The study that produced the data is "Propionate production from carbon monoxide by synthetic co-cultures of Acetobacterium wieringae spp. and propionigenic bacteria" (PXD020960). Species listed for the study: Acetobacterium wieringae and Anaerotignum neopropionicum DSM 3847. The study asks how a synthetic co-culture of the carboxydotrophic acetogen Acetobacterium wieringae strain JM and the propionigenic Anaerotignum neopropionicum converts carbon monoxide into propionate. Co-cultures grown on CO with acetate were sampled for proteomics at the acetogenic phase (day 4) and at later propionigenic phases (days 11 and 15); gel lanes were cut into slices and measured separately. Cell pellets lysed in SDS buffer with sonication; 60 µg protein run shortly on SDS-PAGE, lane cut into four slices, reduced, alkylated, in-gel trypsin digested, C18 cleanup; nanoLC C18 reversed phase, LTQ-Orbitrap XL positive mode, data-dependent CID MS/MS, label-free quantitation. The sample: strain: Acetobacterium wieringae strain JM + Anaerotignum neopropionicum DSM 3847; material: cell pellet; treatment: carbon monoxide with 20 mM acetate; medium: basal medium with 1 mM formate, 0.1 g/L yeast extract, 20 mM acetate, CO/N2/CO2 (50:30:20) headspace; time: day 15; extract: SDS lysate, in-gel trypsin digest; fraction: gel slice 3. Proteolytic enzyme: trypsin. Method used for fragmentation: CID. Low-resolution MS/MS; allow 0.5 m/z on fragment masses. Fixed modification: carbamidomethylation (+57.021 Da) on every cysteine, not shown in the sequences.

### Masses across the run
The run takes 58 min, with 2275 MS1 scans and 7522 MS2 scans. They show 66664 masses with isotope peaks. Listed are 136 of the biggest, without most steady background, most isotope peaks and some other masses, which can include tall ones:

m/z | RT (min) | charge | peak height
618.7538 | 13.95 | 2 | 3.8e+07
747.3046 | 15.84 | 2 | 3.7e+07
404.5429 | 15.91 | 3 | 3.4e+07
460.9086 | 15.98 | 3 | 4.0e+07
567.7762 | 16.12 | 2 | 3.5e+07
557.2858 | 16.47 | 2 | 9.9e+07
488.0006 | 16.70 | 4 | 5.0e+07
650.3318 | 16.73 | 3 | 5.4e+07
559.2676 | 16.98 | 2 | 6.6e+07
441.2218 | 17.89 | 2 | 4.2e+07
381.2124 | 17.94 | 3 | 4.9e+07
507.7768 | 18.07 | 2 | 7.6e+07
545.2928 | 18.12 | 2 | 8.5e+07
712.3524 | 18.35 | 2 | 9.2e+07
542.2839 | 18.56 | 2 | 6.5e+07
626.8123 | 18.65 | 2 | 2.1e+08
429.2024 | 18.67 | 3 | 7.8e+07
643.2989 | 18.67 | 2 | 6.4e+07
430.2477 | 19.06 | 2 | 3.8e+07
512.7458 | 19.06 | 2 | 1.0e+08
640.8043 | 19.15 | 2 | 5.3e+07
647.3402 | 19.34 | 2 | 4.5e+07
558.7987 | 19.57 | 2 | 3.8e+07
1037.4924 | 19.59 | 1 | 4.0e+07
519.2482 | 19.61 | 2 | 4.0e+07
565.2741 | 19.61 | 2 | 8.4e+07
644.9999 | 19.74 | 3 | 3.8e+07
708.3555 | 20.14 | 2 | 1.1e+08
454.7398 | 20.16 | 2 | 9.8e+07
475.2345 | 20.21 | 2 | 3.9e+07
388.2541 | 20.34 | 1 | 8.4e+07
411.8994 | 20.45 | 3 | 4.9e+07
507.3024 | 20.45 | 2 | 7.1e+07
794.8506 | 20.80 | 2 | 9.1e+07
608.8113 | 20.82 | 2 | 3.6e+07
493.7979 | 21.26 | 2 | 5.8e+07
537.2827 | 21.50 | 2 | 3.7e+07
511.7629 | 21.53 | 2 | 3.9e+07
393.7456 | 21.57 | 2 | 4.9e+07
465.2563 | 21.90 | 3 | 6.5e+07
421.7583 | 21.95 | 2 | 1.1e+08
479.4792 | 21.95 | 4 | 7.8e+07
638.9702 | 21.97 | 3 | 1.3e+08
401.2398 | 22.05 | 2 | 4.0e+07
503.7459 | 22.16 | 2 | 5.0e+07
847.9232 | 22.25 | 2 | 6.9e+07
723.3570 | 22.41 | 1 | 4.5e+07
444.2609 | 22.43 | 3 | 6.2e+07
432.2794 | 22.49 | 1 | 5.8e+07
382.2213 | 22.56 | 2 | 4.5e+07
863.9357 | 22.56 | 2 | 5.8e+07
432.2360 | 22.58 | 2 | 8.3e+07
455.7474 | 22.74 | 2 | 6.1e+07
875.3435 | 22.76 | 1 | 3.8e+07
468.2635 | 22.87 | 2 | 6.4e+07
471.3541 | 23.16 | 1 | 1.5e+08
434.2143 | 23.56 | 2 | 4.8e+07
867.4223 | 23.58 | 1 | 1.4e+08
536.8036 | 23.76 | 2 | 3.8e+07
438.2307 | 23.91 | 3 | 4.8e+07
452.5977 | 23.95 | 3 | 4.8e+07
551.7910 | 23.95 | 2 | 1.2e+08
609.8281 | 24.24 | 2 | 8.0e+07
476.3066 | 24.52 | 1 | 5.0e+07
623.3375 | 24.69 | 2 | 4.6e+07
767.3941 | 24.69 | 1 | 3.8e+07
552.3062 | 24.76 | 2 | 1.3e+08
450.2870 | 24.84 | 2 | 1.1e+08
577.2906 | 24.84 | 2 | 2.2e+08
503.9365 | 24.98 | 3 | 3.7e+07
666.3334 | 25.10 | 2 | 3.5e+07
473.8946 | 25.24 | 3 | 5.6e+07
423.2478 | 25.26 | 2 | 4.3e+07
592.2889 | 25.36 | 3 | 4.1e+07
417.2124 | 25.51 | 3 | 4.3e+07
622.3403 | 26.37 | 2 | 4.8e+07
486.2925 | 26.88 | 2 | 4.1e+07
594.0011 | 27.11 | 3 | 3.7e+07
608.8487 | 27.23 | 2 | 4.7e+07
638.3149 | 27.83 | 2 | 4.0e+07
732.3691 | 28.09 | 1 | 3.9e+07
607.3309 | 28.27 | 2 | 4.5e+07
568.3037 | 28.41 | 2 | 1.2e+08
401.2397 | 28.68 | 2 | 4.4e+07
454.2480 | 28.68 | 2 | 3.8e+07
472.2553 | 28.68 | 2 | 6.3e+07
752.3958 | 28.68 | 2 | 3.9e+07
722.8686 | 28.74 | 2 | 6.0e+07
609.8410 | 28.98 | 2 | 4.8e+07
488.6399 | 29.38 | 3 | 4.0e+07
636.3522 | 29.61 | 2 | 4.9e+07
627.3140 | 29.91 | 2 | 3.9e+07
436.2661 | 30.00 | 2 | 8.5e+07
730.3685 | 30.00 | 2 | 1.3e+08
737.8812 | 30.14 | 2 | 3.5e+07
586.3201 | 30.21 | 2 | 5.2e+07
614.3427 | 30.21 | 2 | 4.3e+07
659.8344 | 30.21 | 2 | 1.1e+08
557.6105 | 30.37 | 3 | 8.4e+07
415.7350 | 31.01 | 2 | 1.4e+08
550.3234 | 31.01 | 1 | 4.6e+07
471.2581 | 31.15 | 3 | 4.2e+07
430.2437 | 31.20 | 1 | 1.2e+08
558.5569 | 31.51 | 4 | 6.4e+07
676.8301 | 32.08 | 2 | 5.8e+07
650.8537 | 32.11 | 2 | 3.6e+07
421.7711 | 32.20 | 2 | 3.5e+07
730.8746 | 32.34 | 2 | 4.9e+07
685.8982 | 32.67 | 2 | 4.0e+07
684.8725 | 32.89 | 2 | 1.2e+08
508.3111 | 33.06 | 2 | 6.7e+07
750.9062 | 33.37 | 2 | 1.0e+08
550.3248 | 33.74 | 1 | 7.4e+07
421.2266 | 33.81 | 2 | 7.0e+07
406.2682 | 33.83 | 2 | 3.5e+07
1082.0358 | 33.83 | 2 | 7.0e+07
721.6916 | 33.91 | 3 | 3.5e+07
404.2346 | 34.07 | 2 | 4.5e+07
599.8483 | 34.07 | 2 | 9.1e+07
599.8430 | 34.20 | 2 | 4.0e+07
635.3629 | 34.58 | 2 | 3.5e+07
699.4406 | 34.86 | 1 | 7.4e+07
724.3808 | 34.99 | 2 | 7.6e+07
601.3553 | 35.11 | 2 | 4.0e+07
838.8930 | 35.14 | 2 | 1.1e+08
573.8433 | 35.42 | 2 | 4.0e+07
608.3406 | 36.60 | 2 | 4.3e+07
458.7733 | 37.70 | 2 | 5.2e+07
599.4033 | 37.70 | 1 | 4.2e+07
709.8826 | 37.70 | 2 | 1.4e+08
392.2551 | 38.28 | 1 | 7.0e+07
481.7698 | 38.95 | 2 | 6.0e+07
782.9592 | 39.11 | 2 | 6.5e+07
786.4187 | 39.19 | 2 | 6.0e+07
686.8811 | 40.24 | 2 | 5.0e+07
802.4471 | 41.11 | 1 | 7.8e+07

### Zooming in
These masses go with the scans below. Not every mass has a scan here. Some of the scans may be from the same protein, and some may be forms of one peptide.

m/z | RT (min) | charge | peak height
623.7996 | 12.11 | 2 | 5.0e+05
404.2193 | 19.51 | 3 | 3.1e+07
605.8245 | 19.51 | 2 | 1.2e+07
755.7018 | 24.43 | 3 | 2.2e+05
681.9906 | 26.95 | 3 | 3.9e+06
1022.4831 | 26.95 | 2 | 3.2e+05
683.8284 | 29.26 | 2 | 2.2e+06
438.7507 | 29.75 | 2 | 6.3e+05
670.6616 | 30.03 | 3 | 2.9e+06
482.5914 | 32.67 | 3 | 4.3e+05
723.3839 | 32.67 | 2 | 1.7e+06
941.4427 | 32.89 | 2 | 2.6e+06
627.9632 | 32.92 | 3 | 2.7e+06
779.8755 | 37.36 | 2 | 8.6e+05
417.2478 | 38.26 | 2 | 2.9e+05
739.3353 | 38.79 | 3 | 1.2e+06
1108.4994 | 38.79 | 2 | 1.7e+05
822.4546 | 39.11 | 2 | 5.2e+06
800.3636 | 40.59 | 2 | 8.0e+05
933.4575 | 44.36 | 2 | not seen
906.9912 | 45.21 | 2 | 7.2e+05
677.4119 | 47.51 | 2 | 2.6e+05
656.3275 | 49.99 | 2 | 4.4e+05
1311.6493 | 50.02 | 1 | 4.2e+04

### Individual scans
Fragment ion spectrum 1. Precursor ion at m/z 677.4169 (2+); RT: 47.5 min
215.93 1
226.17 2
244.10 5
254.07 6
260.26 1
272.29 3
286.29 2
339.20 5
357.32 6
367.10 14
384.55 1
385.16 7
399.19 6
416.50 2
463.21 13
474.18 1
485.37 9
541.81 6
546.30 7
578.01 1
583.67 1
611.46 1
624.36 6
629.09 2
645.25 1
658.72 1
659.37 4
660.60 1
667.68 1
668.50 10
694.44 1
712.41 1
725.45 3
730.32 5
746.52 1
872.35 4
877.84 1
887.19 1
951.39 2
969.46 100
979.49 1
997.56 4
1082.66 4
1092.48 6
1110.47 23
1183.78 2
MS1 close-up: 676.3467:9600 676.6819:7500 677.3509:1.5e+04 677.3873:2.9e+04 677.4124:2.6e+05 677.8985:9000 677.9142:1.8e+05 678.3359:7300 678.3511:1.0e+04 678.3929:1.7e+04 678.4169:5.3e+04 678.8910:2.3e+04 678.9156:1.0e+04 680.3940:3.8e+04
Suggested sequence: GLTLPFTPGLIPK
Confidence in the match: very high, 99%
Source protein: DUF445 family protein (ACWI_21670, A0A1F2PI30, Acetobacterium wieringae)
Peak identities:
254.07,b3-H2O
272.29,b3
339.20,y3-H2O
367.10,b4-H2O
385.16,b4
485.37,y9(2+)
541.81,y10(2+)
624.36,y6
629.09,b6
668.50,p-H2O(2+)
725.45,y7
730.32,b7
872.35,y8
969.46,y9
997.56,b10
1092.48,b11-H2O
1110.47,b11

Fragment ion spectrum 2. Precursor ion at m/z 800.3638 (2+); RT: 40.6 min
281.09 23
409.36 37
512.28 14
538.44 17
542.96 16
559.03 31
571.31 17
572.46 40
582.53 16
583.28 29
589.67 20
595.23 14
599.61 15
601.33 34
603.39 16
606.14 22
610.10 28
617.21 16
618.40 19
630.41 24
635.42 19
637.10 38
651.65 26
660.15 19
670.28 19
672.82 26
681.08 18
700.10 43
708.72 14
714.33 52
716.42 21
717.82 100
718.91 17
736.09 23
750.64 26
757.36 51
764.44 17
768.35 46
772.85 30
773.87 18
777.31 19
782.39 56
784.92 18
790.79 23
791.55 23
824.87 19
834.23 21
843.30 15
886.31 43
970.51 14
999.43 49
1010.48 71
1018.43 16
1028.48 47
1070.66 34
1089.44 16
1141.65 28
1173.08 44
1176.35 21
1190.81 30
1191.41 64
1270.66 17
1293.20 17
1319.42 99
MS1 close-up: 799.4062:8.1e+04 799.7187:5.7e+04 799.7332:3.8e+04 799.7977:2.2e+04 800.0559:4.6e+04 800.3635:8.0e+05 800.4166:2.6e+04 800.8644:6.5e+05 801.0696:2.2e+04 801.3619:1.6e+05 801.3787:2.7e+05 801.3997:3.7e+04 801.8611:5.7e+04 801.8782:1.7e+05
Suggested sequence: not identified

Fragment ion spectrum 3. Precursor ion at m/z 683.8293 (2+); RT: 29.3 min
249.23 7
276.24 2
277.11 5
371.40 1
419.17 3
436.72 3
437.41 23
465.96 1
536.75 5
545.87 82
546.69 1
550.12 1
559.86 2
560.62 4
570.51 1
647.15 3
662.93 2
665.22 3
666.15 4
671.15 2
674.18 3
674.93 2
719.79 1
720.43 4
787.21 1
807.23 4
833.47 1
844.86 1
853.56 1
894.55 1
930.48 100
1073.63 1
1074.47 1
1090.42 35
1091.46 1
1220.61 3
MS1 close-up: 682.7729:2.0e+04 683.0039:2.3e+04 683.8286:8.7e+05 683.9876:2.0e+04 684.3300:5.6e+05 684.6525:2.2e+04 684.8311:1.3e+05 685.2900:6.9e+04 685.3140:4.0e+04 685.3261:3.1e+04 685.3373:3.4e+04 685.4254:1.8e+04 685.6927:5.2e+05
Suggested sequence: YLCPLCGNIEK
Confidence in the match: very high, 99%
Source protein: Nigerythrin (ngr, A0A1F2PHY6, Acetobacterium wieringae)
Peak identities:
249.23,a2
277.11,b2
419.17,b3-H2O
437.41,b3
536.75,y9-H2O(2+)
545.87,y9(2+)
647.15,b5
720.43,y6
807.23,b6
930.48,y8
1090.42,y9
1220.61,b10

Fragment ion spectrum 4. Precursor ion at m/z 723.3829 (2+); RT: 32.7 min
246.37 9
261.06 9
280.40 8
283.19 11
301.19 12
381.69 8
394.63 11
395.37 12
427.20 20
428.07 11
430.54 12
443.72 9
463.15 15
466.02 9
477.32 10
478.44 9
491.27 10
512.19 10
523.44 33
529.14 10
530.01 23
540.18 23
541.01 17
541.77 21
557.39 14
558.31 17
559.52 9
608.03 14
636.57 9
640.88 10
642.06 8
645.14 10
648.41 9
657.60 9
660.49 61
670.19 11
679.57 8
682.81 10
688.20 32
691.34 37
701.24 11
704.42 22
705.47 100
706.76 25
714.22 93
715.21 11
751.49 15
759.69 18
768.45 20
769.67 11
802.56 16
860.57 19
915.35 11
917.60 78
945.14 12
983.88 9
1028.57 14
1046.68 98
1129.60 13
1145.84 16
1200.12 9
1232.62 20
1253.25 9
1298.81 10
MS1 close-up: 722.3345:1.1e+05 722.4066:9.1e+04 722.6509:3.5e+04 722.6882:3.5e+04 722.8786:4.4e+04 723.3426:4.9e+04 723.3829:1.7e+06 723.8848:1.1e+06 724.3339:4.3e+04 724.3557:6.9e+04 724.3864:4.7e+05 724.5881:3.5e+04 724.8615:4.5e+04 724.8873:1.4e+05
Suggested sequence: VNSVEGTVTELAAR
Confidence in the match: very high, 99%
Source protein: Preprotein translocase subunit SecA (CLNEO_27720, A0A136WBA4, Anaerotignum neopropionicum)
Peak identities:
246.37,y2
283.19,b3-H2O
301.19,b3
558.31,a6
660.49,y6
714.22,p-H2O(2+)
759.69,y7
768.45,b8-H2O
860.57,y8
917.60,y9
1046.68,y10
1129.60,b11
1145.84,y11
1232.62,y12

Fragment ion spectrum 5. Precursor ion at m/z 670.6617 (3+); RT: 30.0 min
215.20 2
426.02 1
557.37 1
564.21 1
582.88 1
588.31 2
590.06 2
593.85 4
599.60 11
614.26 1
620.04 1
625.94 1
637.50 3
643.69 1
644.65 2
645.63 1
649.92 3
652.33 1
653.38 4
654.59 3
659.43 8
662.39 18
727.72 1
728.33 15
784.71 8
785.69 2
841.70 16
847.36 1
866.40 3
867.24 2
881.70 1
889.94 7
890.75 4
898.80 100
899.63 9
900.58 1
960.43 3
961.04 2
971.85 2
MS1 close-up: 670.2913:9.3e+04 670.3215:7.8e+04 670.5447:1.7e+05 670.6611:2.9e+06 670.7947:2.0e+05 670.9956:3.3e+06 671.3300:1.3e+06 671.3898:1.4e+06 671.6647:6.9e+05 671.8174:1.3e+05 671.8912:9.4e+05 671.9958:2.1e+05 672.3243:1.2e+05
Suggested sequence: TLNNLM(+15.99)EAFAGESQANRK
Confidence in the match: high, 90%
Source protein: Nigerythrin (ngr, A0A1F2PHY6, Acetobacterium wieringae)
Peak identities:
599.60,y16(3+)
728.33,y13(2+)
784.71,y14(2+)
841.70,y15(2+)
898.80,y16(2+)
960.43,y9

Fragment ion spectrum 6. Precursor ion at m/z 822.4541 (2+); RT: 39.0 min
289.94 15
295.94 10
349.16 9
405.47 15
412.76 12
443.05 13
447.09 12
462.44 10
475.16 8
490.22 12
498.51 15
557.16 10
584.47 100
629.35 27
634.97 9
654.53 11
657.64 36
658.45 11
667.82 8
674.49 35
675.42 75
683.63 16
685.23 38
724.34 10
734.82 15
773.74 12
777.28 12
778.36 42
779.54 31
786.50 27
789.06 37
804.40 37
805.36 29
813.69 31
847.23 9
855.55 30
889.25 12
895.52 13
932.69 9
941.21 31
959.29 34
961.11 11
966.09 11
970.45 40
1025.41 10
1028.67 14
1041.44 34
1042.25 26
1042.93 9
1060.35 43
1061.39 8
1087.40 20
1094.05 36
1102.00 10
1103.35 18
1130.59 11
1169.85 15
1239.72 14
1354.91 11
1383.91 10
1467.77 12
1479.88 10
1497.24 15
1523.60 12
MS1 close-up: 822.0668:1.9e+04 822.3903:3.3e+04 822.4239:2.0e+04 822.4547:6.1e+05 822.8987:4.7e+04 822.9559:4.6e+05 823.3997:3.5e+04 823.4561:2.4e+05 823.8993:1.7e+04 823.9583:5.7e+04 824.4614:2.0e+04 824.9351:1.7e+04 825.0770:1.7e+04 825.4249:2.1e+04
Suggested sequence: FIDVQADGLTPNIIK
Confidence in the match: very high, 99%
Source protein: Uncharacterized protein (CLNEO_28150, A0A136WBF0, Anaerotignum neopropionicum)
Peak identities:
447.09,a4
475.16,b4
584.47,y5
634.97,y12(2+)
674.49,b6
685.23,y6
789.06,b7
813.69,p-H2O(2+)
855.55,y8
959.29,b9
970.45,y9
1041.44,y10
1042.25,y10 M+1
1060.35,b10
1061.39,b10 M+1

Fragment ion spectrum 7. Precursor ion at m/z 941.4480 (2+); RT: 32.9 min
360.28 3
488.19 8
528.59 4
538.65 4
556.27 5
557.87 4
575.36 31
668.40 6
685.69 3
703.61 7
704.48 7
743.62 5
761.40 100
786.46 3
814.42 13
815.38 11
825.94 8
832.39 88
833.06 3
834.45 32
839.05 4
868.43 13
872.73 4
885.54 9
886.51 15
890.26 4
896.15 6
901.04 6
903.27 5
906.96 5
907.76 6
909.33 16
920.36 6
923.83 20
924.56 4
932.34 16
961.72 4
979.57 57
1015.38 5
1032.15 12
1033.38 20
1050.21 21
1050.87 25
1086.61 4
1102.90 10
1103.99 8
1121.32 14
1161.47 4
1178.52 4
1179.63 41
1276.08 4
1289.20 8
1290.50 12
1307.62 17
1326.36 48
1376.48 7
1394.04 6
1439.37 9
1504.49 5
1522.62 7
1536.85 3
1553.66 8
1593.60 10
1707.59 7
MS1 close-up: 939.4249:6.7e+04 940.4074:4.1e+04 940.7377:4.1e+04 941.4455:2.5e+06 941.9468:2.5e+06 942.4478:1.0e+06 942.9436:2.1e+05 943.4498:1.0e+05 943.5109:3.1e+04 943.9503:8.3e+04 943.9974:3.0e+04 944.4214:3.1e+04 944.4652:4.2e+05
Suggested sequence: TLNNLM(+15.99)EAFAGESQANR
Confidence in the match: very high, 99%
Source protein: Nigerythrin (ngr, A0A1F2PHY6, Acetobacterium wieringae)
Peak identities:
360.28,y3
488.19,y4
556.27,b5
575.36,y5
704.48,y6
761.40,y7
814.42,b7-H2O or y8-H2O
832.39,y8 or b7
834.45,y15(2+)
885.54,b8-H2O
886.51,b8-NH3
903.27,b8
932.34,p-H2O(2+)
979.57,y9
1033.38,b9-NH3 or y10-NH3
1050.21,y10 or b9
1121.32,b10
1178.52,b11
1179.63,y11
1290.50,b12-NH3
1307.62,b12
1326.36,y12
1376.48,b13-H2O
1439.37,y13
1522.62,b14
1553.66,y14
1593.60,b15
1707.59,b16

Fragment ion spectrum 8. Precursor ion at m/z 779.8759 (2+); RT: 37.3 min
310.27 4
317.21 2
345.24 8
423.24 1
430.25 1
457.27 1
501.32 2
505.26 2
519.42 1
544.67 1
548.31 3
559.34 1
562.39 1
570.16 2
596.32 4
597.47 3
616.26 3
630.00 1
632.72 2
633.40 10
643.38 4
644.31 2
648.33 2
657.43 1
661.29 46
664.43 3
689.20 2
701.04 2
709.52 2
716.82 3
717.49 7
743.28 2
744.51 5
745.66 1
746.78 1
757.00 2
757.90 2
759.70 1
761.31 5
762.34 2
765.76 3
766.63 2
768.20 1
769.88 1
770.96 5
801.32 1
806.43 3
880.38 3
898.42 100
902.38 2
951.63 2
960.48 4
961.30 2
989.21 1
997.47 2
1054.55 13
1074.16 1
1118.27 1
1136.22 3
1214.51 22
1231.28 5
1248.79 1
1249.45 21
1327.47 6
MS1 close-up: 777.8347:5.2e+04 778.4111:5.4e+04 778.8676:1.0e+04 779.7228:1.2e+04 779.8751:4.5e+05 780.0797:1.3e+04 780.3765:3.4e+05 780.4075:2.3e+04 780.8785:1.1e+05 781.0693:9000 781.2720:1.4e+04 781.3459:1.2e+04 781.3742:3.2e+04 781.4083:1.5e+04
Suggested sequence: CAICGVPGSSFIKY
Confidence in the match: very high, 99%
Source protein: Nigerythrin (ngr, A0A1F2PHY6, Acetobacterium wieringae)
Peak identities:
310.27,y2
345.24,b3
505.26,b4
570.16,y4
633.40,a6
643.38,b6-H2O
644.31,b6-H2O M+1
661.29,b6
664.43,y12(2+)
744.51,y6
745.66,y6 M+1
770.96,p-H2O(2+)
880.38,y8-H2O
898.42,y8
1054.55,y10
1214.51,y11
1249.45,b12
1327.47,y12

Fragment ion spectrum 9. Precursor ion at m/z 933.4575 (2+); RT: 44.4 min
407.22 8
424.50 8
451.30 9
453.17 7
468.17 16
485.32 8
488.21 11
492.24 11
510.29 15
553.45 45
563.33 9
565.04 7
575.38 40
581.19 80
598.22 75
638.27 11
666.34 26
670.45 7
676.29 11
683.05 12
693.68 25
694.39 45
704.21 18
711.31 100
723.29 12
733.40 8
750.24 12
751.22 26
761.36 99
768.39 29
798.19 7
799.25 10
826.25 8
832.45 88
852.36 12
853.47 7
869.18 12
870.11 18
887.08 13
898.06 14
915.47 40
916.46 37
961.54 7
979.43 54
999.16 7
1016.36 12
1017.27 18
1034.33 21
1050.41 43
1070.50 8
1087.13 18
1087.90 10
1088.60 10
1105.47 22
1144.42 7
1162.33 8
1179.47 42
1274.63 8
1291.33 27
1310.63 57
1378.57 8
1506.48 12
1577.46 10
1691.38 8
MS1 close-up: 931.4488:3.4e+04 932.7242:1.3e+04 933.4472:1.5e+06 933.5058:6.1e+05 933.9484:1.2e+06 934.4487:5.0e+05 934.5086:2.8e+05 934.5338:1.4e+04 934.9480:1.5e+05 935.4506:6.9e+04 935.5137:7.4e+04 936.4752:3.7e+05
Relative to scan 7, the neutral mass is about 15.98 Da lighter. Recurring here: that scan's y4, y5, y6, y7, y9 and y11. Shifted by that mass: that scan's b10 to 1105.47, b12 to 1291.33, b14 to 1506.48, b15 to 1577.46, y12 to 1310.63.
Suggested sequence: TLNNLMEAFAGESQANR
Confidence in the match: high, 90%
Source protein: Nigerythrin (ngr, A0A1F2PHY6, Acetobacterium wieringae)
Peak identities:
488.21,y4
575.38,y5
670.45,b6-NH3
704.21,y6
761.36,y7
798.19,b7-H2O
799.25,b7-NH3
826.25,y15(2+)
832.45,y8
961.54,y9-H2O
979.43,y9
1016.36,b9-H2O
1017.27,b9-NH3
1034.33,b9
1050.41,y10
1088.60,b10-NH3
1105.47,b10
1144.42,b11-H2O
1179.47,y11
1274.63,b12-NH3
1291.33,b12
1310.63,y12
1378.57,b13
1506.48,b14
1577.46,b15

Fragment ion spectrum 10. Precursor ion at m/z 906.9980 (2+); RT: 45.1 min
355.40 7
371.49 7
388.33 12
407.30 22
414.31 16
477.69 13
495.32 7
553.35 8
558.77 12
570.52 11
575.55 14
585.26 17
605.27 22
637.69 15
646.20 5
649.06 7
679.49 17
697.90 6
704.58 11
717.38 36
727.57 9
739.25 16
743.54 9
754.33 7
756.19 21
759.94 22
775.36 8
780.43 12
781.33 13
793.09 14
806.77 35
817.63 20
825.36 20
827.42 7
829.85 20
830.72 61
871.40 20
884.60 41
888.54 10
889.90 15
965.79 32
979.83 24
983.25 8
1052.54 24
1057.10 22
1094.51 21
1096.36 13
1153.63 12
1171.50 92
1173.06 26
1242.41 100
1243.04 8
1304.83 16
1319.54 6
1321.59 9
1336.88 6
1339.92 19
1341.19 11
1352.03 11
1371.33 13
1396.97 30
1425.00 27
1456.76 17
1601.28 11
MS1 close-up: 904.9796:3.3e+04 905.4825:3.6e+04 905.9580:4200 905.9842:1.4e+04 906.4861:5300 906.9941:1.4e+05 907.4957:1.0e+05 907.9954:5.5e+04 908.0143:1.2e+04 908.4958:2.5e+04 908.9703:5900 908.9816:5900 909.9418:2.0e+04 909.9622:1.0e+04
Suggested sequence: SLGDVVANNLLNEDVIK
Confidence in the match: moderate, 80%
Other contenders: another sequence or form (very low, 20%)
Source protein: DUF445 family protein (ACWI_21670, A0A1F2PI30, Acetobacterium wieringae), if the peptide is right
Peak identities:
553.35,b6-H2O
585.26,y5-H2O
717.38,y6
739.25,b8-NH3
756.19,b8
806.77,y15(2+)
983.25,b10
1096.36,b11
1171.50,y10
1242.41,y11
1321.59,b13-H2O

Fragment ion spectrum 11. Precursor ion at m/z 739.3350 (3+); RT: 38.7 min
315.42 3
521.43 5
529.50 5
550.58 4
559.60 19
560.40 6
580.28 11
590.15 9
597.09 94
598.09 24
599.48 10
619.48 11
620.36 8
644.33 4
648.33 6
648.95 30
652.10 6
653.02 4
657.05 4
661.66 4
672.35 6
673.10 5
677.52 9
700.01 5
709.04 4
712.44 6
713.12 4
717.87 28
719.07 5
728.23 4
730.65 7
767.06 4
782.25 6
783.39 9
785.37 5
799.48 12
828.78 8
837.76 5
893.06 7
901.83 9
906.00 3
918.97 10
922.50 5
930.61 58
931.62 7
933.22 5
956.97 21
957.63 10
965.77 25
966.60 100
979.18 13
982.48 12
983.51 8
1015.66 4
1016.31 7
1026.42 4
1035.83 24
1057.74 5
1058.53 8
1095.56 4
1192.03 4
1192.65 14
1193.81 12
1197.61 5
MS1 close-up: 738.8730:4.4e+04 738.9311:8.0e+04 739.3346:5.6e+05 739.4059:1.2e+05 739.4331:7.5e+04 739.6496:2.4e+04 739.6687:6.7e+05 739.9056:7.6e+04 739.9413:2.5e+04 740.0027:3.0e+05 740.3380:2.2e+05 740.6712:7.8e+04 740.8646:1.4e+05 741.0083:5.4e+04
Suggested sequence: DAVAGETHEFTEM(+15.99)YPDFLK
Confidence in the match: very high, 99%
Source protein: Nigerythrin (ngr, A0A1F2PHY6, Acetobacterium wieringae)
Peak identities:
619.48,y5
677.52,y17(3+)
717.87,b13(2+)
799.48,b14(2+)
901.83,y14(2+)
930.61,y15(2+)
956.97,y16-H2O(2+)
965.77,y16(2+)
979.18,b17(2+)
1015.66,y17(2+)
1035.83,b18(2+)
1058.53,y8

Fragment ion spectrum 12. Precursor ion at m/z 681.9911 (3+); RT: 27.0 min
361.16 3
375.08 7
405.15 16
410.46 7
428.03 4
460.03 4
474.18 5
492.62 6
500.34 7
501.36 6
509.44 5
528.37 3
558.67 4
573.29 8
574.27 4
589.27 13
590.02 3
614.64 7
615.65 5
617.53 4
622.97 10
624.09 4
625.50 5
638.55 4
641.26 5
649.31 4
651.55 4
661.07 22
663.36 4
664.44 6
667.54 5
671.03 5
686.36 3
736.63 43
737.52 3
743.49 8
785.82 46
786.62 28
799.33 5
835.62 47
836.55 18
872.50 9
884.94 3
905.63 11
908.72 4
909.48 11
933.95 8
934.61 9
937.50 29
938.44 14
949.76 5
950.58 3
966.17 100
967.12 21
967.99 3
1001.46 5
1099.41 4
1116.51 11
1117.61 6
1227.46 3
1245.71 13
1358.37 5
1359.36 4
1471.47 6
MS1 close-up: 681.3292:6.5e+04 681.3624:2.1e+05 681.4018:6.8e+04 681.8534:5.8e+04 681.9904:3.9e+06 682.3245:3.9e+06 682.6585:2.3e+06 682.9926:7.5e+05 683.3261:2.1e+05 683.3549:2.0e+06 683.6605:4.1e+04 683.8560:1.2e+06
Suggested sequence: LGGM(+15.99)VVIIEDEENESHEK
Confidence in the match: very high, 99%
Source protein: Uncharacterized protein (CLNEO_28150, A0A136WBF0, Anaerotignum neopropionicum)
Peak identities:
500.34,y4
573.29,b6
651.55,b12(2+)
686.36,b7
736.63,y12(2+)
743.49,y6
785.82,y13(2+)
835.62,y14(2+)
872.50,y7
884.94,b16(2+)
937.50,y16(2+)
949.76,b17(2+)
966.17,y17(2+)
1001.46,y8
1116.51,y9
1117.61,y9 M+1
1245.71,y10

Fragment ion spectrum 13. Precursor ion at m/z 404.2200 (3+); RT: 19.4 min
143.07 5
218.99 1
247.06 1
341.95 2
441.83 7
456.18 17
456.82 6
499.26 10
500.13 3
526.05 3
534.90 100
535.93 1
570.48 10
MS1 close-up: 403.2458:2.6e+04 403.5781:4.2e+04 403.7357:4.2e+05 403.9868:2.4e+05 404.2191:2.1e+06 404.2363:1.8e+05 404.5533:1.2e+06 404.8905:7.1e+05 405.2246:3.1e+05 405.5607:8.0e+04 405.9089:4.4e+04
Suggested sequence: AAADAETLHALK
Confidence in the match: high, 90%
Source protein: Nigerythrin (ngr, A0A1F2PHY6, Acetobacterium wieringae)
Peak identities:
143.07,b2
441.83,y8(2+)
499.26,y9(2+)
526.05,y10-H2O(2+)
534.90,y10(2+)
570.48,y11(2+)

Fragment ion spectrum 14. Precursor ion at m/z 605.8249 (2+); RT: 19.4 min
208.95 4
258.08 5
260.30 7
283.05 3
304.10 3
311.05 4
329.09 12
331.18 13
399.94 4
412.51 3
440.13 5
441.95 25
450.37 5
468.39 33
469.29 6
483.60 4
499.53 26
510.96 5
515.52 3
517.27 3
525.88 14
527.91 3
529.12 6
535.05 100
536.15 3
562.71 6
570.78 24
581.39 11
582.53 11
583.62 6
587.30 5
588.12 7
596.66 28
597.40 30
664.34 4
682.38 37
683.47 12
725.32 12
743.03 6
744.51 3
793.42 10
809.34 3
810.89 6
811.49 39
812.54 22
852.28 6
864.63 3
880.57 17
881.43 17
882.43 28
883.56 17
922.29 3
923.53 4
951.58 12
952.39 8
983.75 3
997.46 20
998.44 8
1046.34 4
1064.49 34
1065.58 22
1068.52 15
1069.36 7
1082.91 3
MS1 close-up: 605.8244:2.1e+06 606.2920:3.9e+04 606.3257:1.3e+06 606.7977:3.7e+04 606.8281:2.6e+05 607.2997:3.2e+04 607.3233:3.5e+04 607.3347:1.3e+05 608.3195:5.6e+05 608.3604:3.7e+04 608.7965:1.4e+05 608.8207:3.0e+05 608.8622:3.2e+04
The same neutral mass as scan 13, at another charge and at about the same time. Recurring here: that scan's y8(2+), y9(2+), y10(2+) and y11(2+).
Suggested sequence: AAADAETLHALK
Confidence in the match: very high, 99%
Source protein: Nigerythrin (ngr, A0A1F2PHY6, Acetobacterium wieringae)
Peak identities:
260.30,y2
311.05,b4-H2O
329.09,b4
331.18,y3
441.95,y8(2+)
468.39,y4
469.29,y4 M+1
499.53,y9(2+)
525.88,y10-H2O(2+)
529.12,b6
535.05,y10(2+)
570.78,y11(2+)
581.39,y5
596.66,p-H2O(2+)
664.34,y6-H2O
682.38,y6
683.47,y6 M+1
725.32,b8-H2O
793.42,y7-H2O
811.49,y7
812.54,y7 M+1
882.43,y8
883.56,y8 M+1
997.46,y9
998.44,y9 M+1
1064.49,b11
1065.58,b11 M+1
1068.52,y10
1069.36,y10 M+1

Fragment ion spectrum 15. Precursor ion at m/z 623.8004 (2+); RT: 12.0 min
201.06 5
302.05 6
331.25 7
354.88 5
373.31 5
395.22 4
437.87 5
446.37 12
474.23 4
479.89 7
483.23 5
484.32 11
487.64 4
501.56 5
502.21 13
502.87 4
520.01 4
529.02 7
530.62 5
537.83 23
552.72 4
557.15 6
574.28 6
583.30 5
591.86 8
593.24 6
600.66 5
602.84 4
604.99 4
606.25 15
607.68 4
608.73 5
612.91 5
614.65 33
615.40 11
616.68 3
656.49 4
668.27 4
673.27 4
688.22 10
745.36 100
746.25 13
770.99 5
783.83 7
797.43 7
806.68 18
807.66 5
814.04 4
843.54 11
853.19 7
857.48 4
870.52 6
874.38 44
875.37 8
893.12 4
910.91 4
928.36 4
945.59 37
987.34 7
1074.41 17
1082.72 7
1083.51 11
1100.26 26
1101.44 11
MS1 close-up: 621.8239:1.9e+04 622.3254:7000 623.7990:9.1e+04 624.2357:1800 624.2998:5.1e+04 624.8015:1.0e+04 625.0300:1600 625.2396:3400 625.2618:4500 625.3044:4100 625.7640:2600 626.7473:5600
Suggested sequence: TAEAEGNQDAIK
Confidence in the match: very high, 99%
Source protein: Nigerythrin (ngr, A0A1F2PHY6, Acetobacterium wieringae)
Peak identities:
302.05,b3
331.25,y3
446.37,y4
474.23,a5
484.32,b5-H2O
502.21,b5
537.83,y10(2+)
574.28,y5
614.65,p-H2O(2+)
673.27,b7
688.22,y6
745.36,y7
746.25,y7 M+1
874.38,y8
875.37,y8 M+1
928.36,y9-NH3
945.59,y9
987.34,b10
1074.41,y10
1083.51,b11-NH3
1100.26,b11
1101.44,b11 M+1

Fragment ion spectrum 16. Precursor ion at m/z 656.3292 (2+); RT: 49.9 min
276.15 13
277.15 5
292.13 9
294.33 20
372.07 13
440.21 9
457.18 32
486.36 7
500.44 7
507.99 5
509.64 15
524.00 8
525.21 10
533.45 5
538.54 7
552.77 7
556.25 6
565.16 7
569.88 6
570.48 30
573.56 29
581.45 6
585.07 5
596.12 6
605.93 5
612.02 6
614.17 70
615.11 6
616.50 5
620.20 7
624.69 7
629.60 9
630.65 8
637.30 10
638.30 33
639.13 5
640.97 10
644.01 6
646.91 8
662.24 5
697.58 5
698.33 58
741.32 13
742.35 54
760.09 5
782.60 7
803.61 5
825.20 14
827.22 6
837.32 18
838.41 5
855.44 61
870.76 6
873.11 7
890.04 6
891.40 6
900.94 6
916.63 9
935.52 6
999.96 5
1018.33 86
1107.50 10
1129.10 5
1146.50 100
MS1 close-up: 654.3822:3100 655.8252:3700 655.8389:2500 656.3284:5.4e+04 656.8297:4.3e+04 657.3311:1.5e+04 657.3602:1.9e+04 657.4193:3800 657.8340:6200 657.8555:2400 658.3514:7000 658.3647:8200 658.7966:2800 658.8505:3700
Suggested sequence: EIELEQLYQF
Confidence in the match: very high, 99%
Source protein: Uncharacterized protein (CLNEO_28150, A0A136WBF0, Anaerotignum neopropionicum)
Peak identities:
276.15,y2-H2O
294.33,y2
372.07,b3
440.21,y3-NH3
457.18,y3
570.48,y4
614.17,b5
615.11,b5 M+1
698.33,y5
742.35,b6
837.32,b7-H2O
855.44,b7
1018.33,b8
1146.50,b9

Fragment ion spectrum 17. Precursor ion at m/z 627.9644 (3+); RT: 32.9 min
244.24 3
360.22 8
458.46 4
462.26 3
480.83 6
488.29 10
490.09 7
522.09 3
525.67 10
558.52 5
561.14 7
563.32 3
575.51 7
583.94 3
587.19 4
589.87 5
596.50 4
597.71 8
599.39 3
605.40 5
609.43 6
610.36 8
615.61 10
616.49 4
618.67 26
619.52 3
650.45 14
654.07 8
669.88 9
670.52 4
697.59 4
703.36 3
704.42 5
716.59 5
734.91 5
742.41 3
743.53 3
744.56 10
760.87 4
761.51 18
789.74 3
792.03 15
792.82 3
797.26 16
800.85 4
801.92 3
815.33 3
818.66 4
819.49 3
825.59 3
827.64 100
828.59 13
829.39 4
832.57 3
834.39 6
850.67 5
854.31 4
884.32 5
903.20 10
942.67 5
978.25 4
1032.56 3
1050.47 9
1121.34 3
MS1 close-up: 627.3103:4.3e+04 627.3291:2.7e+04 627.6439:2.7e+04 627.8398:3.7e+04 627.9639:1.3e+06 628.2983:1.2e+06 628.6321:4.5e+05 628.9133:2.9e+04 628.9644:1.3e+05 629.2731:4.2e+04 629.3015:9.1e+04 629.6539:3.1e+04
Same neutral mass as scan 7, in a different charge state and at about the same time. Shared peaks include that scan's b8, y3, y4, y6, y7 and y15(2+).
Suggested sequence: TLNNLM(+15.99)EAFAGESQANR
Confidence in the match: very high, 99%
Source protein: Nigerythrin (ngr, A0A1F2PHY6, Acetobacterium wieringae)
Peak identities:
360.22,y3
488.29,y4
525.67,y10(2+) or b9(2+)
703.36,b6
704.42,y6
761.51,y7
797.26,b15(2+)
834.39,y15(2+)
903.20,b8
1050.47,b9 or y10

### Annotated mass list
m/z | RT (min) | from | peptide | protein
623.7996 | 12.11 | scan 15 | TAEAEGNQDAIK | ngr
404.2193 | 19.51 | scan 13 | AAADAETLHALK | ngr
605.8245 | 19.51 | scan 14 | AAADAETLHALK | ngr
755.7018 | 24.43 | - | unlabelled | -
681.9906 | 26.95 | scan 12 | LGGM(+15.99)VVIIEDEENESHEK | Uncharacterized protein (A0A136WBF0)
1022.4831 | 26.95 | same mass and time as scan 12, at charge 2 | LGGM(+15.99)VVIIEDEENESHEK | Uncharacterized protein (A0A136WBF0)
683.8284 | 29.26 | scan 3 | YLCPLCGNIEK | ngr
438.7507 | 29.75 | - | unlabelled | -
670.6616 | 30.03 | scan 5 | TLNNLM(+15.99)EAFAGESQANRK | ngr
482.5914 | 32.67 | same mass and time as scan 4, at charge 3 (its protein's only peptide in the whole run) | VNSVEGTVTELAAR | Preprotein translocase subunit SecA (A0A136WBA4) (rests on one peptide)
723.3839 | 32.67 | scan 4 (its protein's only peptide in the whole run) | VNSVEGTVTELAAR | Preprotein translocase subunit SecA (A0A136WBA4) (rests on one peptide)
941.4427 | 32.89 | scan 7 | TLNNLM(+15.99)EAFAGESQANR | ngr
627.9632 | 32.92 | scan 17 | TLNNLM(+15.99)EAFAGESQANR | ngr
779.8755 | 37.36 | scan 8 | CAICGVPGSSFIKY | ngr
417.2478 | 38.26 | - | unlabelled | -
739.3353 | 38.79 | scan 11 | DAVAGETHEFTEM(+15.99)YPDFLK | ngr
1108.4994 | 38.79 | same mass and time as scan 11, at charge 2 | DAVAGETHEFTEM(+15.99)YPDFLK | ngr
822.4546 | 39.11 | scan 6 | FIDVQADGLTPNIIK | Uncharacterized protein (A0A136WBF0)
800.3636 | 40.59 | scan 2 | unlabelled | -
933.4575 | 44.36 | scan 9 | TLNNLMEAFAGESQANR | ngr
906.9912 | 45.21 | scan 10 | SLGDVVANNLLNEDVIK (uncertain) | DUF445 family protein (A0A1F2PI30), if the peptide is right
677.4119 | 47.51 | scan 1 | GLTLPFTPGLIPK | DUF445 family protein (A0A1F2PI30)
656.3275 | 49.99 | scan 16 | EIELEQLYQF | Uncharacterized protein (A0A136WBF0)
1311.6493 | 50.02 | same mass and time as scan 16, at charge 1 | EIELEQLYQF | Uncharacterized protein (A0A136WBF0)

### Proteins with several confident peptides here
- Scans 3, 5, 7, 8, 9, 11, 13, 14, 15 and 17: 7 peptides of Nigerythrin (ngr, A0A1F2PHY6, Acetobacterium wieringae). These scans cover residues 6-23, 45-56, 73-103, 135-145 and 151-164 of its 164 residues.
- Scans 6, 12 and 16: 3 peptides of Uncharacterized protein (CLNEO_28150, A0A136WBF0, Anaerotignum neopropionicum). These scans cover residues 12-21, 115-129 and 139-156 of its 156 residues.